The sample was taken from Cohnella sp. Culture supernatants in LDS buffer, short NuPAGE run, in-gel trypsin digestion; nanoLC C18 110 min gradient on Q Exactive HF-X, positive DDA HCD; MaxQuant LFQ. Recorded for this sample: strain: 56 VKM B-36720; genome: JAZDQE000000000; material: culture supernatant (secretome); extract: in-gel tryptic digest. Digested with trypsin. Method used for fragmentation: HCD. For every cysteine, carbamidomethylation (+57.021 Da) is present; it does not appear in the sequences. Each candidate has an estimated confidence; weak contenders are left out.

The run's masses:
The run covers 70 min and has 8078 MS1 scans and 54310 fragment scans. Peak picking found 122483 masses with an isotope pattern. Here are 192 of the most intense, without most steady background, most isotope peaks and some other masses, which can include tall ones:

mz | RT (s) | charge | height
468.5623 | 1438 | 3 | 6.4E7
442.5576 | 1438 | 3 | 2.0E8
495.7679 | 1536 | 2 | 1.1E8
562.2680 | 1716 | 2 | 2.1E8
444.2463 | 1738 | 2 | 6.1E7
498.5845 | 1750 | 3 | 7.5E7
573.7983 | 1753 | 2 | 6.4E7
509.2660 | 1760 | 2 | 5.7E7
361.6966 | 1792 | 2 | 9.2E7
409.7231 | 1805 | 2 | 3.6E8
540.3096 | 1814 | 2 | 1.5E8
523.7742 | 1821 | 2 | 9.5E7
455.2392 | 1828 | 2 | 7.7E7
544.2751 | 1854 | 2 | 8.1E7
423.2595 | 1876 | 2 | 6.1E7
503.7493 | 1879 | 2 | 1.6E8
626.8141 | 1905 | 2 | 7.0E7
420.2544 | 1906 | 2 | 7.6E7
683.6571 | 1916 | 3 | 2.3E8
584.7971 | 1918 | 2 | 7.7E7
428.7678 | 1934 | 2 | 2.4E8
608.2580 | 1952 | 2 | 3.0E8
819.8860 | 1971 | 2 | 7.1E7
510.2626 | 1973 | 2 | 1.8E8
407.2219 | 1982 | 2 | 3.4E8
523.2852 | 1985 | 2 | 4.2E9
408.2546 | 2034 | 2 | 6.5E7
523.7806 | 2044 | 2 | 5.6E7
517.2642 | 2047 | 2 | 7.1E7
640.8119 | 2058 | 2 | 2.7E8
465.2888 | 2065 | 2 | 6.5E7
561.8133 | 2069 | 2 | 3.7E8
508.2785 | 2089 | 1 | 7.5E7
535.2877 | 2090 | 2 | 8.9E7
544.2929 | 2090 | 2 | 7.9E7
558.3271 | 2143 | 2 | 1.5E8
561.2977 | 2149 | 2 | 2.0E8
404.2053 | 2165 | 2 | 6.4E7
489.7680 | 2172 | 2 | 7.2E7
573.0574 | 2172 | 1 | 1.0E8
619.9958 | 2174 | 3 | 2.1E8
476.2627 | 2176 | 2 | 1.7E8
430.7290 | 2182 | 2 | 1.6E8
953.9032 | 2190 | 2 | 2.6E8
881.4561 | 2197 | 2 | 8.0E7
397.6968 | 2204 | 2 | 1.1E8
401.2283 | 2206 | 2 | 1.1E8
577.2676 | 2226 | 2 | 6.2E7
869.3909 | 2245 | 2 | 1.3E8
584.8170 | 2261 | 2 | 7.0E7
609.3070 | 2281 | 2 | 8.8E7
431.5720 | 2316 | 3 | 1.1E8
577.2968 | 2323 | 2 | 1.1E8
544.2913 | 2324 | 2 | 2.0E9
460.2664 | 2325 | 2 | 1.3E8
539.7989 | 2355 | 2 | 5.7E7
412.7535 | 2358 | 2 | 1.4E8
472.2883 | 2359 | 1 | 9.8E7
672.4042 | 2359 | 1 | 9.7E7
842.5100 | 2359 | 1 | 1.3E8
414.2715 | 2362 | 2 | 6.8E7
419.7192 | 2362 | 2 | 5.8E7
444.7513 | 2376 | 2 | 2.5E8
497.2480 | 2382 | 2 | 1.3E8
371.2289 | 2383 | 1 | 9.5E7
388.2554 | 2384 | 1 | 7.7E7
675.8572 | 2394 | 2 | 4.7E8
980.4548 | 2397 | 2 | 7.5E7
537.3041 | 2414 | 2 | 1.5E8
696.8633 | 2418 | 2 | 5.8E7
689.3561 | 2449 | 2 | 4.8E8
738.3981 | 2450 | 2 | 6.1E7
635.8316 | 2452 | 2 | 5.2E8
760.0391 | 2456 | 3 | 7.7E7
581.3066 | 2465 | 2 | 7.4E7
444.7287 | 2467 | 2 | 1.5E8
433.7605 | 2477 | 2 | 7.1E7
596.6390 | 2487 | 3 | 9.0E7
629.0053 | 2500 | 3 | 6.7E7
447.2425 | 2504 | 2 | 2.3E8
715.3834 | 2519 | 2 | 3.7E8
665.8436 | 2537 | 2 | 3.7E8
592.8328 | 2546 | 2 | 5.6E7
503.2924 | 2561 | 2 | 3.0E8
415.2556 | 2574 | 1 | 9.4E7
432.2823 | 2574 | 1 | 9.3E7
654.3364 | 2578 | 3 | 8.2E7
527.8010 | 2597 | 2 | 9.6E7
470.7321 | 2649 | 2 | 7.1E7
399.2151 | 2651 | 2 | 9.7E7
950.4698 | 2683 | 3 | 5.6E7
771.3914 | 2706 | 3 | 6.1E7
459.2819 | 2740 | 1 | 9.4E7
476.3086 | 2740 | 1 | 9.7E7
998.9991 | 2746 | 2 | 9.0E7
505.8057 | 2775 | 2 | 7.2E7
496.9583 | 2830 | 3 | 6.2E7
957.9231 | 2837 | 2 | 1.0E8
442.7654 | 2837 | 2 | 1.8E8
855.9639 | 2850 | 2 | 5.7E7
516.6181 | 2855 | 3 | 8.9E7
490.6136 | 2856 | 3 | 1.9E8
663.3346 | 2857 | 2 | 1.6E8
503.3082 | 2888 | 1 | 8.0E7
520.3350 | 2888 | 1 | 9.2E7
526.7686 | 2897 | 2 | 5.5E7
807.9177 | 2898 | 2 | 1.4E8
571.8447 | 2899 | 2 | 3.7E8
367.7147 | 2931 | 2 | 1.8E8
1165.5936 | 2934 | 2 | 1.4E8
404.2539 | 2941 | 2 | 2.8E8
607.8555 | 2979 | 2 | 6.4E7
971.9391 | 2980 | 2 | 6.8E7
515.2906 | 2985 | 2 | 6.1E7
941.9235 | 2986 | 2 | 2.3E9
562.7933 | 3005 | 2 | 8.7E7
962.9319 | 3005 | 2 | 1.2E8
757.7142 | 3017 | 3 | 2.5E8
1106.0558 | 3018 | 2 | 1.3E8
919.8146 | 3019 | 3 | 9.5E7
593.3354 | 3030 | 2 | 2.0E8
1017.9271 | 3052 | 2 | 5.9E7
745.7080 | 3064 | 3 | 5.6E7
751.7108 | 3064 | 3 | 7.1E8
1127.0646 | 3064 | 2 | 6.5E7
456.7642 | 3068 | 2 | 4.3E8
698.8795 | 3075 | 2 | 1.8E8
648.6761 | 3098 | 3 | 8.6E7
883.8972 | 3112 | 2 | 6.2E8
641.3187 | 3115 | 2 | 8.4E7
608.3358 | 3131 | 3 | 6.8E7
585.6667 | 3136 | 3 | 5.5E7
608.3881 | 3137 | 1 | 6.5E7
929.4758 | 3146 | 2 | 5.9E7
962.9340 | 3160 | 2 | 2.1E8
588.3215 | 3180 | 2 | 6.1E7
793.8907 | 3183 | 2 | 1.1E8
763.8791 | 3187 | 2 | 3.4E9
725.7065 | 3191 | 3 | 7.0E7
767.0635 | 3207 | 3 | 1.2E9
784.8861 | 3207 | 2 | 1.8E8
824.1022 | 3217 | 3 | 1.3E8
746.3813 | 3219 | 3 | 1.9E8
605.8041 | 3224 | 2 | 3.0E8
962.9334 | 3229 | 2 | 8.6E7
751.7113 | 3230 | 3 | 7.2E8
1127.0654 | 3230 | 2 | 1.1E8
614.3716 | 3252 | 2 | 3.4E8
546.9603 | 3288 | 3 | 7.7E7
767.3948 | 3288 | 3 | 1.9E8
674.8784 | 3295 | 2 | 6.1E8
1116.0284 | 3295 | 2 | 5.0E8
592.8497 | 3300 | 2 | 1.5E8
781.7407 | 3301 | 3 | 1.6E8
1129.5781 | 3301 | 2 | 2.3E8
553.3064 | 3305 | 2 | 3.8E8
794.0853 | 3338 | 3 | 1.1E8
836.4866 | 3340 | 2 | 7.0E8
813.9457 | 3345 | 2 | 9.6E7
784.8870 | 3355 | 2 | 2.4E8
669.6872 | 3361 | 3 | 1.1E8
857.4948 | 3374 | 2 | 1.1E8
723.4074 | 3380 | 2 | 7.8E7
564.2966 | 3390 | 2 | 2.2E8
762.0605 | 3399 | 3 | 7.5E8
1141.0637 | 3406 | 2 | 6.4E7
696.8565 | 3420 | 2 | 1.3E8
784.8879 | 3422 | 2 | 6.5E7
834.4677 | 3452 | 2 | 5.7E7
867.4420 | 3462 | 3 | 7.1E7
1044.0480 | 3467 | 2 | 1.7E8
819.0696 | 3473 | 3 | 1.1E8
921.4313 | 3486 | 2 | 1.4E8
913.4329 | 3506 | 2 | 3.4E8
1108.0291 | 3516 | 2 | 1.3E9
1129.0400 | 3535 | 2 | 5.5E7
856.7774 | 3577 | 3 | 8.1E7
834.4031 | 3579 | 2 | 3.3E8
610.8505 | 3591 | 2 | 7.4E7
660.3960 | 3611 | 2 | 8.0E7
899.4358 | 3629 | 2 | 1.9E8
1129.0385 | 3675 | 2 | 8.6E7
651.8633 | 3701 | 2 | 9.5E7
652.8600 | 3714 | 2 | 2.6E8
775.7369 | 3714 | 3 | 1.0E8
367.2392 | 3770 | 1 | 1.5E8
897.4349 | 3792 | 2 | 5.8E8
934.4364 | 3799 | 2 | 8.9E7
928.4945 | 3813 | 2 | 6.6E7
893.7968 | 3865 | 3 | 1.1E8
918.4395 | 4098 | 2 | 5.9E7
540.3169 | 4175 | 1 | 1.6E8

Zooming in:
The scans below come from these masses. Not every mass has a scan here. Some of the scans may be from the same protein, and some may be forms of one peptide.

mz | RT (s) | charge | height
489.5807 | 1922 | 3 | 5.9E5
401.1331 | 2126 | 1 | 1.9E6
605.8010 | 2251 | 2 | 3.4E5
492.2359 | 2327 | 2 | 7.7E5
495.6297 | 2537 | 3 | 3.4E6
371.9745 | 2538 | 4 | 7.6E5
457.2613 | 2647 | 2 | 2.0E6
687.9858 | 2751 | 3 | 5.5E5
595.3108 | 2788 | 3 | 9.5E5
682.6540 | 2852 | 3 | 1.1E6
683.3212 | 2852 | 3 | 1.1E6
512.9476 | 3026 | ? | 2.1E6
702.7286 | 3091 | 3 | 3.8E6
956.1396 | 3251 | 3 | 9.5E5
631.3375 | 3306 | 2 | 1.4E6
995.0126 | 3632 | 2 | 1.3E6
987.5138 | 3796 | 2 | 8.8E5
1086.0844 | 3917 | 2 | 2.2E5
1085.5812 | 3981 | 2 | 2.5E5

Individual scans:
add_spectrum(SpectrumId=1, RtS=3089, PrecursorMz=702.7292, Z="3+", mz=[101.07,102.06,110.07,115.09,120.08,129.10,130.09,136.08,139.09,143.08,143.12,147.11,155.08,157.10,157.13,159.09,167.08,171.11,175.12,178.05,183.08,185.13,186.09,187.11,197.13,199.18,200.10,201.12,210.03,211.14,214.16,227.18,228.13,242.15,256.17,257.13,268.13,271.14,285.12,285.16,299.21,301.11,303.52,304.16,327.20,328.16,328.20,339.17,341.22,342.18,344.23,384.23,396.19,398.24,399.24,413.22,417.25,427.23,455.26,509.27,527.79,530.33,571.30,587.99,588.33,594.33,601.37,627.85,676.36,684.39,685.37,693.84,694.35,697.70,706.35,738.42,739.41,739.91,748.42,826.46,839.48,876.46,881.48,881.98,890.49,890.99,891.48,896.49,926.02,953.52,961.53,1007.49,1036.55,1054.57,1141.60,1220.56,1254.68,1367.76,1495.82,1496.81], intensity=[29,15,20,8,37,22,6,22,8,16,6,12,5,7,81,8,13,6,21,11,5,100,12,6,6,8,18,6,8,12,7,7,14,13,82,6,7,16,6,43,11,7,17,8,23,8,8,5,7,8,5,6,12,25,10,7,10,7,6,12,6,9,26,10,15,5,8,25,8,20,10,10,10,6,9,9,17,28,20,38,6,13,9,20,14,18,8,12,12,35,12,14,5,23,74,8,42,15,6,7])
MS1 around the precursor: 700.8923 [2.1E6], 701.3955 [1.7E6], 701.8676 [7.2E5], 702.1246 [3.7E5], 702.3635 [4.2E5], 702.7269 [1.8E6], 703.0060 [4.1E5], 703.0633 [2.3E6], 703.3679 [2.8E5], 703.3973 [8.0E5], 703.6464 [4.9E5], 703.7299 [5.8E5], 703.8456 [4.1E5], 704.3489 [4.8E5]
Assignments: 175.12 y1 +R, 304.16 y2 +E, 417.25 y3 +L, 530.33 y4 +L, 601.37 y5 +A, 738.42 y6 +H, 839.48 y7 +T, 896.49 y8 +G, 953.52 y9 +G, 1054.57 y10 +T, 527.79 y10²⁺, 1141.60 y11 +S, 571.30 y11²⁺, 1254.68 y12 +I, 627.85 y12²⁺, 1367.76 y13 +I, 684.39 y13²⁺, 1495.82 y14 +Q, 748.42 y14²⁺, 826.46 y16²⁺ +GV, 890.49 y17²⁺ +Q, 926.02 y18²⁺ +A, 961.53 y19²⁺ +A, 185.13 b2 +AL, 256.17 b3 +A, 327.20 b4 +A, 455.26 b5 +Q, 739.41 b8 +GVQ, 399.24 y3-H2O, 1036.55 y10-H2O, 739.91 y14-NH3²⁺, 881.48 y17-H2O²⁺, 881.98 y17-NH3²⁺, 594.33 b7-NH3, 157.13 a2, 299.21 a4, 115.09 int. AA-CO, 129.10 int. GV-CO, 143.08 int. AA, 157.10 int. GV, 186.09 int. QG, 199.18 int. II-CO, 200.10 int. AQ, 201.12 int. IS, 214.16 int. QI-CO, 227.18 int. II, 228.13 int. VQ, 242.15 int. QI, 257.13 int. AQG, 271.14 int. AAQ, 285.16 int. QGV, 328.16 int. AAQG, 341.22 int. VQI, 384.23 int. LAAQ, 398.24 int. GVQI, 413.22 int. QGVQ, 101.07 Q immonium, 102.06 E immonium, 110.07 H immonium, 890.99 y17²⁺+i, 1496.81 y14+i
Peptide: ALAAQGVQIISTGGTHALLER
Conf.: confident
Runners-up: none in contention
Protein: Bifunctional purine biosynthesis protein PurH (purH, A0ABT6TPG8, Cohnella hashimotonis)

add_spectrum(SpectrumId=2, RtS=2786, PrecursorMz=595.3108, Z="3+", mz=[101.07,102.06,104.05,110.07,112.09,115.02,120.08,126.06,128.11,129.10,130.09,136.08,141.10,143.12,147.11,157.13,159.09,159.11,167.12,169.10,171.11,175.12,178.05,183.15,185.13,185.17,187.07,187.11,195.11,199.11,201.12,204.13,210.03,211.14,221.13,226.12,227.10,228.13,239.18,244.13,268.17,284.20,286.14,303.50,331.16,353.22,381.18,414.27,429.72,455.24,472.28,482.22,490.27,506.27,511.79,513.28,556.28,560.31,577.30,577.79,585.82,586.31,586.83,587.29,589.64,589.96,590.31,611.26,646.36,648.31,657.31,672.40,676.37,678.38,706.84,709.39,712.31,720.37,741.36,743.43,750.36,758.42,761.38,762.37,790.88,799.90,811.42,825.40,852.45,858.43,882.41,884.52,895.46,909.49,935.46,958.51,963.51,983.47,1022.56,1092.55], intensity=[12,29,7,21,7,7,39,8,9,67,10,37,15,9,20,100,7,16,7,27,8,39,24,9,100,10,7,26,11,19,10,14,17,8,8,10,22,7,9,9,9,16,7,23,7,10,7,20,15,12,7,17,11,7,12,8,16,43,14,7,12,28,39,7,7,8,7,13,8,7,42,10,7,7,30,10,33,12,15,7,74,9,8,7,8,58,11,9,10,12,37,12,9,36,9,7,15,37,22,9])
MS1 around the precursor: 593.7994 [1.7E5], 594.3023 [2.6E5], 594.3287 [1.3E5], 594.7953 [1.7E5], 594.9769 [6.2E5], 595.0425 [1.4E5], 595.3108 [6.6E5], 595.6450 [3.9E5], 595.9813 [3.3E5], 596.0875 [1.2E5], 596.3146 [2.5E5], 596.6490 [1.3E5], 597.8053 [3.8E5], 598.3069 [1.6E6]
Assignments: 175.12 y1 +R, 482.22 y3 +FC, 611.26 y4 +E, 712.31 y5 +T, 825.40 y6 +I, 882.41 y7 +G, 983.47 y8 +T, 556.28 y9²⁺ +K, 657.31 y11²⁺ +SD, 706.84 y12²⁺ +V, 750.36 y13²⁺ +S, 799.90 y14²⁺ +V, 185.13 b2 +AL, 284.20 b3 +V, 958.51 b10, 586.83 b12²⁺ +IT, 648.31 y11-H2O²⁺, 741.36 y13-H2O²⁺, 790.88 y14-H2O²⁺, 167.12 b2-H2O, 353.22 b4-H2O, 157.13 a2, 143.12 int. GI-CO, 159.11 int. VS-CO, 169.10 int. VS-H2O, 171.11 int. GI, 187.11 int. VS, 244.13 int. DK, 331.16 int. SDK, 102.06 E immonium, 112.09 R-NH3 immonium, 120.08 F immonium
Peptide: ALVSVSDKTGITEFCR picked at isotope +1
Conf.: confident
Runners-up: none in contention
Protein: Bifunctional purine biosynthesis protein PurH (purH, A0ABT6TPG8, Cohnella hashimotonis)

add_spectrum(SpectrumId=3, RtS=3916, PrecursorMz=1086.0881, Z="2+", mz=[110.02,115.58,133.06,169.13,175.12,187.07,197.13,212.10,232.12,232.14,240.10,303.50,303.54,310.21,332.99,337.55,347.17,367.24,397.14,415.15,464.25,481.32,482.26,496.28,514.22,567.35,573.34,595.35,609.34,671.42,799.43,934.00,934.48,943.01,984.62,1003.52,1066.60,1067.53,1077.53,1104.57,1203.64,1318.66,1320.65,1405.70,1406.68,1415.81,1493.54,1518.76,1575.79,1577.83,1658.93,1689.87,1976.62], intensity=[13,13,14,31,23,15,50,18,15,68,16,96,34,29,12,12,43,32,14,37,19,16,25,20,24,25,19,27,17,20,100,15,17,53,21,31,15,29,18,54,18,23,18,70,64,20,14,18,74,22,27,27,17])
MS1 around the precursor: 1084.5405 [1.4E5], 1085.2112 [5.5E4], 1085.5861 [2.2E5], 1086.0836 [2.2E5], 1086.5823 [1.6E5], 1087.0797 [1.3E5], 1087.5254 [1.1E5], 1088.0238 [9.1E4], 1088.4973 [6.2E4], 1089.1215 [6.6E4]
Assignments: 175.12 y1 +R, 232.14 y2 +G, 347.17 y3 +D, 573.34 y5 +IL, 799.43 y7 +PE, 1003.52 y9 +GF, 1104.57 y10 +T, 1203.64 y11 +V, 1318.66 y12 +D, 1405.70 y13 +S, 1518.76 y14 +I, 1575.79 y15 +G, 943.01 y18²⁺ +PVI, 187.07 b2 +EG, 482.26 b5 +VPV, 595.35 b6 +I, 1066.60 b11, 934.00 y18-H2O²⁺, 934.48 y18-NH3²⁺, 464.25 b5-H2O, 567.35 a6, 169.13 int. VP-CO, 197.13 int. VP, 310.21 int. PVI, 367.24 int. PVIG
Peptide: EGVPVIGISDVTGFPEILDGR picked at isotope +1
Conf.: confident
Runners-up: none in contention
Protein: Bifunctional purine biosynthesis protein PurH (purH, A0ABT6TPG8, Cohnella hashimotonis)

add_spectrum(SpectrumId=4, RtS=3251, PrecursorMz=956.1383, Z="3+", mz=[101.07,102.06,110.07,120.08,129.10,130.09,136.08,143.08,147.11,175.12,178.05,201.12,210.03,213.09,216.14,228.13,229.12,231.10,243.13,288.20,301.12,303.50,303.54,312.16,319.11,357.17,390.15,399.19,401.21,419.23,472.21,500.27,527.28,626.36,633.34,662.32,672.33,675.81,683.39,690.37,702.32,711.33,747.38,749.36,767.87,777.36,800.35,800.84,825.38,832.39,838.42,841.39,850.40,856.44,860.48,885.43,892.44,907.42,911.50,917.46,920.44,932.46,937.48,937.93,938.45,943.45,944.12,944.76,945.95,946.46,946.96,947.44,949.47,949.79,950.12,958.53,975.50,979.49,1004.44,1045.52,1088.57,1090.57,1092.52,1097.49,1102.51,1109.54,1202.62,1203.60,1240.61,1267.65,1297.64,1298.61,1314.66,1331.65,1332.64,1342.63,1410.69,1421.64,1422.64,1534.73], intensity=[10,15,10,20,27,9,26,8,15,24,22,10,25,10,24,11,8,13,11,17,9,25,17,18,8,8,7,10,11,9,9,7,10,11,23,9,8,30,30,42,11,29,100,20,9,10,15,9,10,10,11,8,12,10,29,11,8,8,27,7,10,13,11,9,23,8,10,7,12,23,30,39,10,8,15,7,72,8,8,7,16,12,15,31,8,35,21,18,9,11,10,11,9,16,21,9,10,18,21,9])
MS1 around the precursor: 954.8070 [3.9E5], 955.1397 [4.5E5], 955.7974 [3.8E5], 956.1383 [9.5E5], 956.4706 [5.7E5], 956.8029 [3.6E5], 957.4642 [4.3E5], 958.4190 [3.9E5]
Assignments: 175.12 y1 +R, 288.20 y2 +L, 633.34 y5 +PTM(ox), 690.37 y6 +G, 747.38 y7 +G, 860.48 y8 +I, 975.50 y9 +D, 1088.57 y10 +I, 1202.62 y11 +N, 1331.65 y12 +E, 231.10 b2 +ET, 856.44 b8, 675.81 b12²⁺, 1421.64 b13 +A, 711.33 b13²⁺, 1534.73 b14 +I, 767.87 b14²⁺, 832.39 b15²⁺ +E, 945.95 b17²⁺ +NI, 626.36 y6-CH4SO, 683.39 y7-CH4SO, 911.50 y9-CH4SO, 1314.66 y12-NH3, 213.09 b2-H2O, 312.16 b3-H2O, 399.19 b4-H2O, 527.28 b5-H2O, 838.42 b8-H2O, 702.32 b13-H2O²⁺, 102.06 a1, 949.79 prec-H2O³⁺, 950.12 prec-NH3³⁺, 228.13 int. IGG, 357.17 int. IEN, 472.21 int. ENID, 136.08 Y immonium, 946.46 b17²⁺+i, 946.96 b17²⁺+2i, 1332.64 y12+i, 1422.64 b13+i
Peptide: ETVSKPDVSYEDAIENIDIGGPTM(ox)LR picked at isotope +1
Conf.: fairly confident
Runners-up: none in contention
Protein: Bifunctional purine biosynthesis protein PurH (purH, A0ABT6TPG8, Cohnella hashimotonis)

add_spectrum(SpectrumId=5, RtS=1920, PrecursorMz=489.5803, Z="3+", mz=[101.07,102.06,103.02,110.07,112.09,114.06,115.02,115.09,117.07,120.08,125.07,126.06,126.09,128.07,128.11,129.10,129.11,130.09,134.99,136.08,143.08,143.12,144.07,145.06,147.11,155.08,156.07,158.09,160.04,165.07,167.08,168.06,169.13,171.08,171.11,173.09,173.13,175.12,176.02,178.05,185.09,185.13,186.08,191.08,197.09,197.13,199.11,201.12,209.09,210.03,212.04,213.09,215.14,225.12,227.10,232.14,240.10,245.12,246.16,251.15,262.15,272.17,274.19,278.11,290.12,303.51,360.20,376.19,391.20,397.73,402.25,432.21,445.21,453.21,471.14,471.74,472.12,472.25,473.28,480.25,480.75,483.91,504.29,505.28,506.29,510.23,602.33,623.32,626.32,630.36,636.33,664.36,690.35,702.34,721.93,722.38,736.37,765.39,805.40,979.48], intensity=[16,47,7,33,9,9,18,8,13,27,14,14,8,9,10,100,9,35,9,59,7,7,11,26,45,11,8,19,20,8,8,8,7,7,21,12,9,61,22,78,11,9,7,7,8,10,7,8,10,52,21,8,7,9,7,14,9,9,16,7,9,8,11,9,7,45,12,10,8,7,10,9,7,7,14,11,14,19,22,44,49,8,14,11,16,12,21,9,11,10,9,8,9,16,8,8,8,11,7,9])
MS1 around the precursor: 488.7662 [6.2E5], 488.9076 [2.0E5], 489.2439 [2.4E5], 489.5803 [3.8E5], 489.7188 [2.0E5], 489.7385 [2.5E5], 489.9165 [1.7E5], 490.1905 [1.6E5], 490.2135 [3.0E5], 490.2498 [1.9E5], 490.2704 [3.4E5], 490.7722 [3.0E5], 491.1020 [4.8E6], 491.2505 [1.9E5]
Assignments: 175.12 y1 +R, 232.14 y2 +G, 360.20 y3 +Q, 473.28 y4 +L, 602.33 y5 +E, 765.39 y6 +Y, 979.48 y8 +DV, 626.32 y11²⁺ +SGK, 690.35 y13²⁺ +GA, 145.06 b2 +SG, 702.34 b8, 158.09 y1-NH3, 117.07 a2, 483.91 prec-NH3³⁺, 101.07 Q immonium, 102.06 E immonium, 112.09 R-NH3 immonium, 129.11 R immonium, 136.08 Y immonium
Peptide: SGASGKDVYELQGR
Conf.: confident
Runners-up: none in contention
Protein: Spore cortex-lytic enzyme (sleB, A0ABT6TIM4, Cohnella hashimotonis)

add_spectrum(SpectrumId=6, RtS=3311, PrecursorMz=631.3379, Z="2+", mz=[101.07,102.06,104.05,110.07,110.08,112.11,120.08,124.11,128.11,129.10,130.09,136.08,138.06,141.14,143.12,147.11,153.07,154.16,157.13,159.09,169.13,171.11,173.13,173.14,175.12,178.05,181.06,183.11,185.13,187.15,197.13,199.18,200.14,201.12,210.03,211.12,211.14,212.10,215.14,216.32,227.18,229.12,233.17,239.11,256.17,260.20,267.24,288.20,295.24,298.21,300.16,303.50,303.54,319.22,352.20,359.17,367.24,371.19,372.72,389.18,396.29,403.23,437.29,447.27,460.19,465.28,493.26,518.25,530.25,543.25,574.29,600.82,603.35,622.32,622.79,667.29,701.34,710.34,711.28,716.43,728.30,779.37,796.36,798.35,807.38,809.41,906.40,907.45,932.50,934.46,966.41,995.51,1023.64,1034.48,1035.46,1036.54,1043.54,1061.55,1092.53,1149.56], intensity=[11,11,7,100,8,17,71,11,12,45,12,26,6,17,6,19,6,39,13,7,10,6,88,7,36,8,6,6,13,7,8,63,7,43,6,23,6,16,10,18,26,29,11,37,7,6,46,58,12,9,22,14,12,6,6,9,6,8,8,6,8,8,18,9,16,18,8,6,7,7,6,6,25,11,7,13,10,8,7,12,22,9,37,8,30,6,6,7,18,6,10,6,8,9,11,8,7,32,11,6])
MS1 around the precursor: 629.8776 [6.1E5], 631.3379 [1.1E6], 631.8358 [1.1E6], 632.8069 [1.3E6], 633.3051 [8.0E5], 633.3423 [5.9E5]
Assignments: 175.12 y1 +R, 403.23 y3 +ID, 603.35 y5 +SI, 716.43 y6 +L, 932.50 y8 +DT, 1061.55 y9 +E, 201.12 b2 +SI, 1043.54 y9-H2O, 183.11 b2-H2O, 173.13 a2, 102.06 E immonium
Peptide: SIEDTLSIIDR
Conf.: confident
Runners-up: none in contention
Protein: MurR/RpiR family transcriptional regulator (KB449_27190, A0ABT6TRV9, Cohnella hashimotonis)

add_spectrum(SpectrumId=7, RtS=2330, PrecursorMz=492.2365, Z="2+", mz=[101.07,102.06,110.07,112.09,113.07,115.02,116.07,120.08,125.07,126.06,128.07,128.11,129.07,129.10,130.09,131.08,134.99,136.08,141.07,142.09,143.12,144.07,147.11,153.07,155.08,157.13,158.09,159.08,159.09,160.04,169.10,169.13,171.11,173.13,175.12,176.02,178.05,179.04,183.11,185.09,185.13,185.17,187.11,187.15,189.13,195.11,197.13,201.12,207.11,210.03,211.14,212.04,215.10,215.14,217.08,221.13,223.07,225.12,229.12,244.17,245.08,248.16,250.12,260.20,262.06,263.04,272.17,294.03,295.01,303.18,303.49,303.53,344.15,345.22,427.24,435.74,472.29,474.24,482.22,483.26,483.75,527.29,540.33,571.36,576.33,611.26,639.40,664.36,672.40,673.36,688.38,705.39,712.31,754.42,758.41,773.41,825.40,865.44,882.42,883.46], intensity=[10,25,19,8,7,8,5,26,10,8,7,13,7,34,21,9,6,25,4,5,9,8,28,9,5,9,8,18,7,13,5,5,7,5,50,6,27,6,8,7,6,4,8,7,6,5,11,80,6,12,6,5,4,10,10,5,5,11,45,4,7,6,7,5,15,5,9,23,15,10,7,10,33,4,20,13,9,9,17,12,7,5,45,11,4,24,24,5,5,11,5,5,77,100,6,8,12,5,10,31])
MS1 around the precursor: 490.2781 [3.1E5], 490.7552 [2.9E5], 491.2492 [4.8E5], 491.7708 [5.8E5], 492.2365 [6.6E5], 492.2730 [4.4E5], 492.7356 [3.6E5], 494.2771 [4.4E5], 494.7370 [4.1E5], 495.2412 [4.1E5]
Assignments: 175.12 y1 +R, 482.22 y3 +FC, 611.26 y4 +E, 712.31 y5 +T, 825.40 y6 +I, 882.42 y7 +G, 159.08 b2 +TG, 158.09 y1-NH3, 141.07 b2-H2O, 131.08 a2, 244.17 a3, 102.06 E immonium, 112.09 R-NH3 immonium, 120.08 F immonium
Peptide: TGITEFCR
Conf.: confident
Runners-up: none in contention
Protein: Bifunctional purine biosynthesis protein PurH (purH, A0ABT6TPG8, Cohnella hashimotonis)

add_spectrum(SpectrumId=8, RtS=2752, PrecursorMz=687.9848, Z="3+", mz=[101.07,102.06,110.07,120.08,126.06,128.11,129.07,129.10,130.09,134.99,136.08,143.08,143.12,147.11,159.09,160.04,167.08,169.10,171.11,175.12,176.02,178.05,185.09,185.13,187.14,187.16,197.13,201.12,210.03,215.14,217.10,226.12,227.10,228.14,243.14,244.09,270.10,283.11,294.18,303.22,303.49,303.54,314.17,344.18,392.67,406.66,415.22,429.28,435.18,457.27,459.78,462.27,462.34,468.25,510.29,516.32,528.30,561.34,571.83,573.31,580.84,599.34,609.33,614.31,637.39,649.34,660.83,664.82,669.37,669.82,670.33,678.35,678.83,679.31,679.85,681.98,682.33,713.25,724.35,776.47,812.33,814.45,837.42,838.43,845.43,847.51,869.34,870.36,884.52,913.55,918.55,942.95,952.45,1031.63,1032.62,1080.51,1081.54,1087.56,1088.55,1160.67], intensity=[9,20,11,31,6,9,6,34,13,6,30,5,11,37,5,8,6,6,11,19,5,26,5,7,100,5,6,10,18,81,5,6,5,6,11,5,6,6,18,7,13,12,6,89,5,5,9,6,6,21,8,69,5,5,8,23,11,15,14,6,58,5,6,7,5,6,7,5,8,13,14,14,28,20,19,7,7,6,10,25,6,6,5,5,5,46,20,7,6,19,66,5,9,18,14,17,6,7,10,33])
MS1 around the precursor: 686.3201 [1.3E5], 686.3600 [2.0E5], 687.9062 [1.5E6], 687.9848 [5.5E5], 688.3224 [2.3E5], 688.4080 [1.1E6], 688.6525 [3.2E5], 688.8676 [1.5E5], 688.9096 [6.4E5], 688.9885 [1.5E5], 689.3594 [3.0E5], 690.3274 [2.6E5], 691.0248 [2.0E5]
Assignments: 147.11 y1 +K, 609.33 y5, 724.35 y6 +D, 837.42 y7 +I, 952.45 y8 +D, 1080.51 y10 +GA, 713.25 b6, 406.66 b7²⁺ +V, 869.34 b8 +G, 435.18 b8²⁺, 129.10 y1-H2O, 130.09 y1-NH3, 681.98 prec-H2O³⁺, 102.06 E immonium, 110.07 H immonium, 136.08 Y immonium, 838.43 y7+i
Peptide: HM(ox)NPCGVGIGADIDEAYVK
Conf.: fairly confident
Runners-up: none in contention
Protein: Bifunctional purine biosynthesis protein PurH (purH, A0ABT6TPG8, Cohnella hashimotonis)
Looks chimeric with: TIEIAASKVPAFK [z=2] - 215.14 b2, 294.18 y2, 344.18 b3, 457.27 b4, 462.27 y4, 528.30 b5, 561.34 y5, 599.34 b6, 776.47 y7, 847.51 y8, 1160.67 y11

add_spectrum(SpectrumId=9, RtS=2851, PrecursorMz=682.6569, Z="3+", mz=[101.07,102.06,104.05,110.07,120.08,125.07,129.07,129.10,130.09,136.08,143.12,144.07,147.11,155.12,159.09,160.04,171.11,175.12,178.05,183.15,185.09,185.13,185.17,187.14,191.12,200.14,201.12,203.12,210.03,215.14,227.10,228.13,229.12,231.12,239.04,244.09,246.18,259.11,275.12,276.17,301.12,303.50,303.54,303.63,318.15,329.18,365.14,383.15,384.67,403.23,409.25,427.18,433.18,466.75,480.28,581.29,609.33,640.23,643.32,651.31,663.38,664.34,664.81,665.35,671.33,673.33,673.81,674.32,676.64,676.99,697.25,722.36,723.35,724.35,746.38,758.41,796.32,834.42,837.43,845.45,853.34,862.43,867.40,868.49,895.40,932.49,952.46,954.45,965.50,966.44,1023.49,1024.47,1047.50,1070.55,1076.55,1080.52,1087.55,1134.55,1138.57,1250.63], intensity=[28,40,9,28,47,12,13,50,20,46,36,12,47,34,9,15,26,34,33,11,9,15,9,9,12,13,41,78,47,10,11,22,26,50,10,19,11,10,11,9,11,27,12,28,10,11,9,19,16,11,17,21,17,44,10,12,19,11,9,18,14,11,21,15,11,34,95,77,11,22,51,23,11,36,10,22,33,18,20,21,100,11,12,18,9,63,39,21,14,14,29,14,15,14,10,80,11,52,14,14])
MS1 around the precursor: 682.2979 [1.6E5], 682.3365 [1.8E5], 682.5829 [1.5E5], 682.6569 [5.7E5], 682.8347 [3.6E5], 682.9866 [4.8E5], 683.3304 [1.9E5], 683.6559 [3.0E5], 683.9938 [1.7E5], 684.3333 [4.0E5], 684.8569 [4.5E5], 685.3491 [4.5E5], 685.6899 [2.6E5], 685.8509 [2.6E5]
Relative to scan 8, this peptide measures about 15.98 Da lighter. Recurring here: scan 8's y1, y5, y6, y7, y8 and y10. Moved by the same mass, divided by the ion's charge: scan 8's b6 to 697.25, b8 to 853.34, b8²⁺ to 427.18.
Assignments: 147.11 y1 +K, 246.18 y2 +V, 409.25 y3 +Y, 480.28 y4 +A, 609.33 y5 +E, 724.35 y6 +D, 837.43 y7 +I, 952.46 y8 +D, 1023.49 y9 +A, 1080.52 y10 +G, 1250.63 y12 +GI, 383.15 b3 +HMN, 640.23 b5 +PC, 697.25 b6 +G, 796.32 b7 +V, 853.34 b8 +G, 427.18 b8²⁺, 966.44 b9 +I, 129.10 y1-H2O, 130.09 y1-NH3, 365.14 b3-H2O, 676.64 prec-H2O³⁺, 228.13 int. GIG, 244.09 int. GAD, 102.06 E immonium, 104.05 M immonium, 110.07 H immonium, 136.08 Y immonium
Peptide: HMNPCGVGIGADIDEAYVK
Conf.: confident
Runners-up: none in contention
Protein: Bifunctional purine biosynthesis protein PurH (purH, A0ABT6TPG8, Cohnella hashimotonis)
Looks chimeric with: VMSDPIADM(ox)LTR [z=2] - 175.12 y1, 231.12 b2, 276.17 y2, 318.15 b3, 433.18 b4, 643.32 b6, 651.31 y5, 722.36 y6, 932.49 y8, 1134.55 y10

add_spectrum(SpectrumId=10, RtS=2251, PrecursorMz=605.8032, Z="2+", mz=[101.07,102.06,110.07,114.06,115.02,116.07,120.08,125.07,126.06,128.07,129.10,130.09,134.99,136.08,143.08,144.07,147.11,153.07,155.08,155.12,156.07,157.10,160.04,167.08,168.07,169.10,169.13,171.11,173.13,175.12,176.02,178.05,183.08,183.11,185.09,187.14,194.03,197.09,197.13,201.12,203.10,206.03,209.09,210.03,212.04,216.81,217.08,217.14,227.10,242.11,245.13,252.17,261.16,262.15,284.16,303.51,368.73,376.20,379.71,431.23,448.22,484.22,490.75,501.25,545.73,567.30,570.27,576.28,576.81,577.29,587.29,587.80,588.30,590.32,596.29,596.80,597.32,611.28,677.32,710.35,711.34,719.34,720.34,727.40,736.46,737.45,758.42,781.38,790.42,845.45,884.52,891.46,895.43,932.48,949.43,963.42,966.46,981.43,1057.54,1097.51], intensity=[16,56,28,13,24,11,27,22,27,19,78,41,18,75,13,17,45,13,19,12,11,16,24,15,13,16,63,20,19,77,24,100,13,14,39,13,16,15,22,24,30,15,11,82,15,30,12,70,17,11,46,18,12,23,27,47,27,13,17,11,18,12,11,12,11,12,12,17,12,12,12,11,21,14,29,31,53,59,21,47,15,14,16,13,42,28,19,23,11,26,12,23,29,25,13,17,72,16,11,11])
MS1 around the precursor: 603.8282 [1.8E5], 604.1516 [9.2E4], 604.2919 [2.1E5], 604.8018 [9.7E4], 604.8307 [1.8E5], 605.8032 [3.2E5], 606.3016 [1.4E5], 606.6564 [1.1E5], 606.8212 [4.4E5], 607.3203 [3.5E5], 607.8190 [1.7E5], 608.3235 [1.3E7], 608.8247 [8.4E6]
Assignments: 175.12 y1 +R, 262.15 y2 +S, 448.22 y4 +GE, 611.28 y5 +Y, 710.35 y6 +V, 781.38 y7 +A, 895.43 y8 +N, 966.46 y9 +A, 1097.51 y10 +M, 245.13 b2 +LM, 501.25 b5 +ANA, 949.43 b9, 484.22 b5-NH3, 217.14 a2, 596.80 prec-H2O²⁺, 102.06 E immonium, 136.08 Y immonium
Peptide: LMANAVYGESR
Conf.: confident
Runners-up: none in contention
Protein: Spore cortex-lytic enzyme (sleB, A0ABT6TIM4, Cohnella hashimotonis)

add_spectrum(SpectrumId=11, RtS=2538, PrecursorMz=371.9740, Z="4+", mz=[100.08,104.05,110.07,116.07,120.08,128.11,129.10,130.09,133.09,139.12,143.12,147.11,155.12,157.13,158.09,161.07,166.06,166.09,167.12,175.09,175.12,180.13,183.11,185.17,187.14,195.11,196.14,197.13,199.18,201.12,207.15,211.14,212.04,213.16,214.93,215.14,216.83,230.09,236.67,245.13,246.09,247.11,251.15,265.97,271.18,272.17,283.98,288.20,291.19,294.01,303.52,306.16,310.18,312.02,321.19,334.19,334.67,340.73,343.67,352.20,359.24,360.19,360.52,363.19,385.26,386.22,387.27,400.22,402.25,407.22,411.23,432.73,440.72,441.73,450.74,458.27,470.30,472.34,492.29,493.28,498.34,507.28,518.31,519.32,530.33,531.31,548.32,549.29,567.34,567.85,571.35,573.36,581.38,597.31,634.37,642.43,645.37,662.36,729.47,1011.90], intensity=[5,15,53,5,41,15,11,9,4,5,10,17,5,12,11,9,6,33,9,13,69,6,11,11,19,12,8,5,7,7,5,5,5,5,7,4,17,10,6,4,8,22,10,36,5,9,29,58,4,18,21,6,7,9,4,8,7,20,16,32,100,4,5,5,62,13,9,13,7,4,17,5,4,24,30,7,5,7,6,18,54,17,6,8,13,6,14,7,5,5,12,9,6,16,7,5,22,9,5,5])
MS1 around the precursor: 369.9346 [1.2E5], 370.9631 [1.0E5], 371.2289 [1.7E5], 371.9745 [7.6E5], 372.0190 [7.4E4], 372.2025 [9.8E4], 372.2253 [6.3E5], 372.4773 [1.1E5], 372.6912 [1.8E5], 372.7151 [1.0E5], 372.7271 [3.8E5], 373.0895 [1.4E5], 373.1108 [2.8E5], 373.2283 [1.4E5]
Assignments: 175.12 y1 +R, 288.20 y2 +I, 359.24 y3 +A, 180.13 y3²⁺, 236.67 y4²⁺ +L, 642.43 y6 +GL, 729.47 y7 +S, 567.34 y11²⁺, 215.14 b2 +TL, 352.20 b3 +H, 310.18 b6²⁺ +PAV, 450.74 b9²⁺ +HSG, 507.28 b10²⁺ +L, 158.09 y1-NH3, 271.18 y2-NH3, 197.13 b2-H2O, 334.19 b3-H2O, 441.73 b9-H2O²⁺, 187.14 a2, 110.07 H immonium, 567.85 y11²⁺+i
Peptide: TLHPAVHSGLLAIR
Conf.: confident
Runners-up: none in contention
Protein: Bifunctional purine biosynthesis protein PurH (purH, A0ABT6TPG8, Cohnella hashimotonis)

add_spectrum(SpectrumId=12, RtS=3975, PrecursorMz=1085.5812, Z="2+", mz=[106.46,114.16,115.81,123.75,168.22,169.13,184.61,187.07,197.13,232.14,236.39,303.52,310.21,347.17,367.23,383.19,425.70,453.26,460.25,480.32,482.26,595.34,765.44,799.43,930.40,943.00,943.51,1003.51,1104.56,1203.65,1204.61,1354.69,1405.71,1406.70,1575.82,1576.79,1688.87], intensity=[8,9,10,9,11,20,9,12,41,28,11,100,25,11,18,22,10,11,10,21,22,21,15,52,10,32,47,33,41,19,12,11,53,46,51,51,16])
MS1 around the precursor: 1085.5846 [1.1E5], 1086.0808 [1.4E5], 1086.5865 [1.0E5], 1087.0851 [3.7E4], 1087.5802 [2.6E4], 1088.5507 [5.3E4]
Assignments: 232.14 y2 +GR, 347.17 y3 +D, 460.25 y4 +L, 799.43 y7 +PEI, 1003.51 y9 +GF, 1104.56 y10 +T, 1203.65 y11 +V, 1405.71 y13 +SD, 1575.82 y15 +GI, 1688.87 y16 +I, 943.00 y18²⁺ +PV, 187.07 b2 +EG, 383.19 b4 +VP, 482.26 b5 +V, 595.34 b6 +I, 765.44 b8 +GI, 169.13 int. VP-CO, 197.13 int. VP, 310.21 int. PVI, 367.23 int. PVIG, 943.51 y18²⁺+i
Peptide: EGVPVIGISDVTGFPEILDGR
Conf.: confident
Runners-up: none in contention
Protein: Bifunctional purine biosynthesis protein PurH (purH, A0ABT6TPG8, Cohnella hashimotonis)

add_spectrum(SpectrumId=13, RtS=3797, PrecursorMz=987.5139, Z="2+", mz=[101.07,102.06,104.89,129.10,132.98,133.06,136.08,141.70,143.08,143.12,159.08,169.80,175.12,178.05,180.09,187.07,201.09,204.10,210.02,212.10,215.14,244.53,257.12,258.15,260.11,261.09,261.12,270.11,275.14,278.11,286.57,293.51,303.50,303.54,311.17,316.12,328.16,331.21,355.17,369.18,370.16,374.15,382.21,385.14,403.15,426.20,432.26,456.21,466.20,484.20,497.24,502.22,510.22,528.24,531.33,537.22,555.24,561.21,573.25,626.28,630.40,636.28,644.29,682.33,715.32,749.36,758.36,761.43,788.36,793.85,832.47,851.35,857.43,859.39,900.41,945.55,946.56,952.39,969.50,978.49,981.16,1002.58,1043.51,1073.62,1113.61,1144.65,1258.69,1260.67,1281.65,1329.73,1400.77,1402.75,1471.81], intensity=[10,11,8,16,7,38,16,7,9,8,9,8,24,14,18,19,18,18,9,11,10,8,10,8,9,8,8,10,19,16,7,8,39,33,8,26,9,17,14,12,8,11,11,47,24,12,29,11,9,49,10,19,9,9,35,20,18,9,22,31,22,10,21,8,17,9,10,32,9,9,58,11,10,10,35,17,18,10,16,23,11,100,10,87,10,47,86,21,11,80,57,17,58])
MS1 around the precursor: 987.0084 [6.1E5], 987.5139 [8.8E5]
Assignments: 175.12 y1 +R, 331.21 y3 +GV, 432.26 y4 +T, 531.33 y5 +V, 630.40 y6 +V, 761.43 y7 +M, 832.47 y8 +A, 945.55 y9 +I, 1002.58 y10 +G, 1073.62 y11 +A, 1144.65 y12 +A, 1258.69 y13 +N, 1329.73 y14 +A, 1400.77 y15 +A, 1471.81 y16 +A, 187.07 b2 +DA, 316.12 b3 +E, 403.15 b4 +S, 502.22 b5 +V, 573.25 b6 +A, 644.29 b7 +A, 715.32 b8 +A, 900.41 b10 +NA, 385.14 b4-H2O, 484.20 b5-H2O, 555.24 b6-H2O, 626.28 b7-H2O, 159.08 a2, 978.49 prec-NH3²⁺, 143.08 int. AA, 201.09 int. AE, 257.12 int. AAN, 258.15 int. SVA, 328.16 int. AAAN, 102.06 E immonium
Peptide: DAESVAAANAAGIAMVVTGVR picked at isotope +1
Conf.: confident
Runners-up: none in contention
Protein: Bifunctional purine biosynthesis protein PurH (purH, A0ABT6TPG8, Cohnella hashimotonis)

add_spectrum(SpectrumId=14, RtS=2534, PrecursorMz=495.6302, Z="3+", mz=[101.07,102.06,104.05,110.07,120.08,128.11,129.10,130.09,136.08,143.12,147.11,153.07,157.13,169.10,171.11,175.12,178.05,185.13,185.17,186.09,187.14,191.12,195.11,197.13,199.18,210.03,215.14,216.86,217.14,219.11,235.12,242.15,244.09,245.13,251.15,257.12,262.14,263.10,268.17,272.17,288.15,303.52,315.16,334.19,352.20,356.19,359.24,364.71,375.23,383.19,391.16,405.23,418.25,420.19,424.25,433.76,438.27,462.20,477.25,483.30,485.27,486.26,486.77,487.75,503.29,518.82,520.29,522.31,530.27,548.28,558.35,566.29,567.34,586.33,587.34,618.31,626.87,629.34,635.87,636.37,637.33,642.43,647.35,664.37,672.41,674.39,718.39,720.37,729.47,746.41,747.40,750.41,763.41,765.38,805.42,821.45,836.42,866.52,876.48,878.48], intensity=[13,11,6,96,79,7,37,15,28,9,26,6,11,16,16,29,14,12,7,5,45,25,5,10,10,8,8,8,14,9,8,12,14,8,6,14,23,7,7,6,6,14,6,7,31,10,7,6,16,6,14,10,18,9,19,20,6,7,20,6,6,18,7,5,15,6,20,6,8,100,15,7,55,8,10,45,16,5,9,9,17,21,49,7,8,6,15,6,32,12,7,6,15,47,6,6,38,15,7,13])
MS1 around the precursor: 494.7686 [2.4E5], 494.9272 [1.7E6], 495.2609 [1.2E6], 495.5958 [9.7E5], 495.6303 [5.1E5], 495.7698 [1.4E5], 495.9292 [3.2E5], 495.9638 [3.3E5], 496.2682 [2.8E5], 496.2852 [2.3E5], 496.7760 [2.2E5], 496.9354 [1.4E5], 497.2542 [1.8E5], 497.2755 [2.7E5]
Same neutral mass as scan 11, in a different charge state and at about the same time. Recurring here: that scan's b2, b3, y1, y3, y6, y7 and y11²⁺.
Assignments: 175.12 y1 +R, 359.24 y3 +AI, 642.43 y6 +GLL, 729.47 y7 +S, 866.52 y8 +H, 433.76 y8²⁺, 483.30 y9²⁺ +V, 518.82 y10²⁺ +A, 567.34 y11²⁺ +P, 635.87 y12²⁺ +H, 424.25 y12³⁺, 215.14 b2 +TL, 352.20 b3 +H, 520.29 b5 +PA, 558.35 y11-H2O²⁺, 626.87 y12-H2O²⁺, 197.13 b2-H2O, 334.19 b3-H2O, 187.14 a2, 268.17 int. PAV, 405.23 int. HPAV, 110.07 H immonium, 636.37 y12²⁺+i
Peptide: TLHPAVHSGLLAIR
Conf.: confident
Runners-up: none in contention
Protein: Bifunctional purine biosynthesis protein PurH (purH, A0ABT6TPG8, Cohnella hashimotonis)

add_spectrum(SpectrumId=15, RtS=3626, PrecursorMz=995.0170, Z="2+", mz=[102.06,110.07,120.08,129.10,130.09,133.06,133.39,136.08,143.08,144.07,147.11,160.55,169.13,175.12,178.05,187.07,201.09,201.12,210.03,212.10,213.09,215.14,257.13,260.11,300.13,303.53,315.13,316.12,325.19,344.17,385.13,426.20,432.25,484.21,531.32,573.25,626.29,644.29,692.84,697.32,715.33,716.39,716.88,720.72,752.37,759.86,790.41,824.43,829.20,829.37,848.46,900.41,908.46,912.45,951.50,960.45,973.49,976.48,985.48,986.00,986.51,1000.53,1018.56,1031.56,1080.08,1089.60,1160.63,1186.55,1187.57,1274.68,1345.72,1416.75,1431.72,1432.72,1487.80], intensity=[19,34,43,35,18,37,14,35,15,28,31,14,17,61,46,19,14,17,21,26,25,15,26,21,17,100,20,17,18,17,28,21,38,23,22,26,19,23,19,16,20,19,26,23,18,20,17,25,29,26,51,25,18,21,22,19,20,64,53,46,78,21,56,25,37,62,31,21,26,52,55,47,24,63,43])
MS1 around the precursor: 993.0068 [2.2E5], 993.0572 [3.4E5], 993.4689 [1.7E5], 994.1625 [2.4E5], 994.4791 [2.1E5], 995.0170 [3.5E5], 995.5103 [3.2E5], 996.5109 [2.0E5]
Assignments: 175.12 y1 +R, 432.25 y4 +TGV, 531.32 y5 +V, 848.46 y8 +AM(ox)V, 1018.56 y10 +GI, 1089.60 y11 +A, 1160.63 y12 +A, 1274.68 y13 +N, 1345.72 y14 +A, 1416.75 y15 +A, 1487.80 y16 +A, 187.07 b2 +DA, 316.12 b3 +E, 573.25 b6 +SVA, 644.29 b7 +A, 715.33 b8 +A, 829.37 b9 +N, 900.41 b10 +A, 385.13 b4-H2O, 484.21 b5-H2O, 697.32 b8-H2O, 986.00 prec-H2O²⁺, 986.51 prec-NH3²⁺, 257.13 int. AAN, 102.06 E immonium
Peptide: DAESVAAANAAGIAM(ox)VVTGVR
Conf.: confident
Runners-up: none in contention
Protein: Bifunctional purine biosynthesis protein PurH (purH, A0ABT6TPG8, Cohnella hashimotonis)

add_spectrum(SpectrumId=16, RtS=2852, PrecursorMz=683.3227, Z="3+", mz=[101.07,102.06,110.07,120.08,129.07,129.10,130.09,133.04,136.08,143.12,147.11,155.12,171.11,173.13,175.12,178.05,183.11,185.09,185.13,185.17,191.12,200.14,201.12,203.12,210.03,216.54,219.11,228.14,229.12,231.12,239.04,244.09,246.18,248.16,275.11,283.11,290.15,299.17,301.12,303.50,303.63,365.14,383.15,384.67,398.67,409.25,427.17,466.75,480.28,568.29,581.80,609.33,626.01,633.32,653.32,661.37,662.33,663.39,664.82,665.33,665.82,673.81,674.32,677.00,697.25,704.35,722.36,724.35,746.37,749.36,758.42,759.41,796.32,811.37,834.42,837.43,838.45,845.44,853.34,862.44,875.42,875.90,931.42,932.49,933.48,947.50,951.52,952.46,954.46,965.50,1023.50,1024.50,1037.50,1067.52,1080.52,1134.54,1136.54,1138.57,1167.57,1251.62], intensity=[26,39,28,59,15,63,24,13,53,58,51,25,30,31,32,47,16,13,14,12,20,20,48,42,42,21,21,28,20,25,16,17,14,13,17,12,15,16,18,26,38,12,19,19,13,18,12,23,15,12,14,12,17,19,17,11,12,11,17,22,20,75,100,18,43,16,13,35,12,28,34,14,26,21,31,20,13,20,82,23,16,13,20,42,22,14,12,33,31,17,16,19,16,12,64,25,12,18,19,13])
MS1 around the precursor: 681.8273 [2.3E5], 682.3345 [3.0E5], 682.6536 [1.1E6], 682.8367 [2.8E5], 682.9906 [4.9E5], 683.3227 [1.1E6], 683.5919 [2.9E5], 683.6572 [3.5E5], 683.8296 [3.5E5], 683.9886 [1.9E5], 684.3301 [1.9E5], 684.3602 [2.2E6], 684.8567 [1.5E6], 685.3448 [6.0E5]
Assignments: 147.11 y1 +K, 246.18 y2 +V, 409.25 y3 +Y, 480.28 y4 +A, 609.33 y5 +E, 724.35 y6 +D, 837.43 y7 +I, 952.46 y8 +D, 1023.50 y9 +A, 1080.52 y10 +G, 383.15 b3 +HMN, 697.25 b6 +PCG, 796.32 b7 +V, 398.67 b7²⁺, 853.34 b8 +G, 427.17 b8²⁺, 129.10 y1-H2O, 130.09 y1-NH3, 365.14 b3-H2O, 228.14 int. GIG, 244.09 int. GAD, 299.17 int. GIGA, 102.06 E immonium, 110.07 H immonium, 133.04 C(cam) immonium, 136.08 Y immonium
Peptide: HMNPCGVGIGADIDEAYVK picked at isotope +2
Conf.: confident
Runners-up: none in contention
Protein: Bifunctional purine biosynthesis protein PurH (purH, A0ABT6TPG8, Cohnella hashimotonis)

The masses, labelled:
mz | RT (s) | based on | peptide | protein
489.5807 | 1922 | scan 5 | SGASGKDVYELQGR | sleB
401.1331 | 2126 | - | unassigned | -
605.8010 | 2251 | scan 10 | LMANAVYGESR | sleB
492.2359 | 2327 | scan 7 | TGITEFCR | purH
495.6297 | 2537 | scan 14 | TLHPAVHSGLLAIR | purH
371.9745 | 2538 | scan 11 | TLHPAVHSGLLAIR | purH
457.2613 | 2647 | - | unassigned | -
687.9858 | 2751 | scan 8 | HM(ox)NPCGVGIGADIDEAYVK | purH
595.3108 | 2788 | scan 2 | ALVSVSDKTGITEFCR picked at isotope +1 | purH
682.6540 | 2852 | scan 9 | HMNPCGVGIGADIDEAYVK | purH
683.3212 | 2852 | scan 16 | HMNPCGVGIGADIDEAYVK picked at isotope +2 | purH
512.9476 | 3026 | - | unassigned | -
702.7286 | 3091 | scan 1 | ALAAQGVQIISTGGTHALLER | purH
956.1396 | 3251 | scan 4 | ETVSKPDVSYEDAIENIDIGGPTM(ox)LR picked at isotope +1 | purH
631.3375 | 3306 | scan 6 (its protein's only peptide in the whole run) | SIEDTLSIIDR | MurR/RpiR family transcriptional regulator (A0ABT6TRV9) (rests on one peptide)
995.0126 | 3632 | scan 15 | DAESVAAANAAGIAM(ox)VVTGVR | purH
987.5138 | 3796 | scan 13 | DAESVAAANAAGIAMVVTGVR picked at isotope +1 | purH
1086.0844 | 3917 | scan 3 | EGVPVIGISDVTGFPEILDGR picked at isotope +1 | purH
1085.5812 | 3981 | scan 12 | EGVPVIGISDVTGFPEILDGR | purH

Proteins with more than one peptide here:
- Scans 1, 2, 3, 4, 7, 8, 9, 11, 12, 13, 14, 15 and 16: 8 peptides of Bifunctional purine biosynthesis protein PurH (purH, A0ABT6TPG8, Cohnella hashimotonis). These scans cover residues 6-63, 66-79, 108-133, 276-294 and 495-515 of its 519 residues.
- Scans 5 and 10: 2 peptides of Spore cortex-lytic enzyme (sleB, A0ABT6TIM4, Cohnella hashimotonis). These scans cover residues 42-55 and 156-166 of its 266 residues.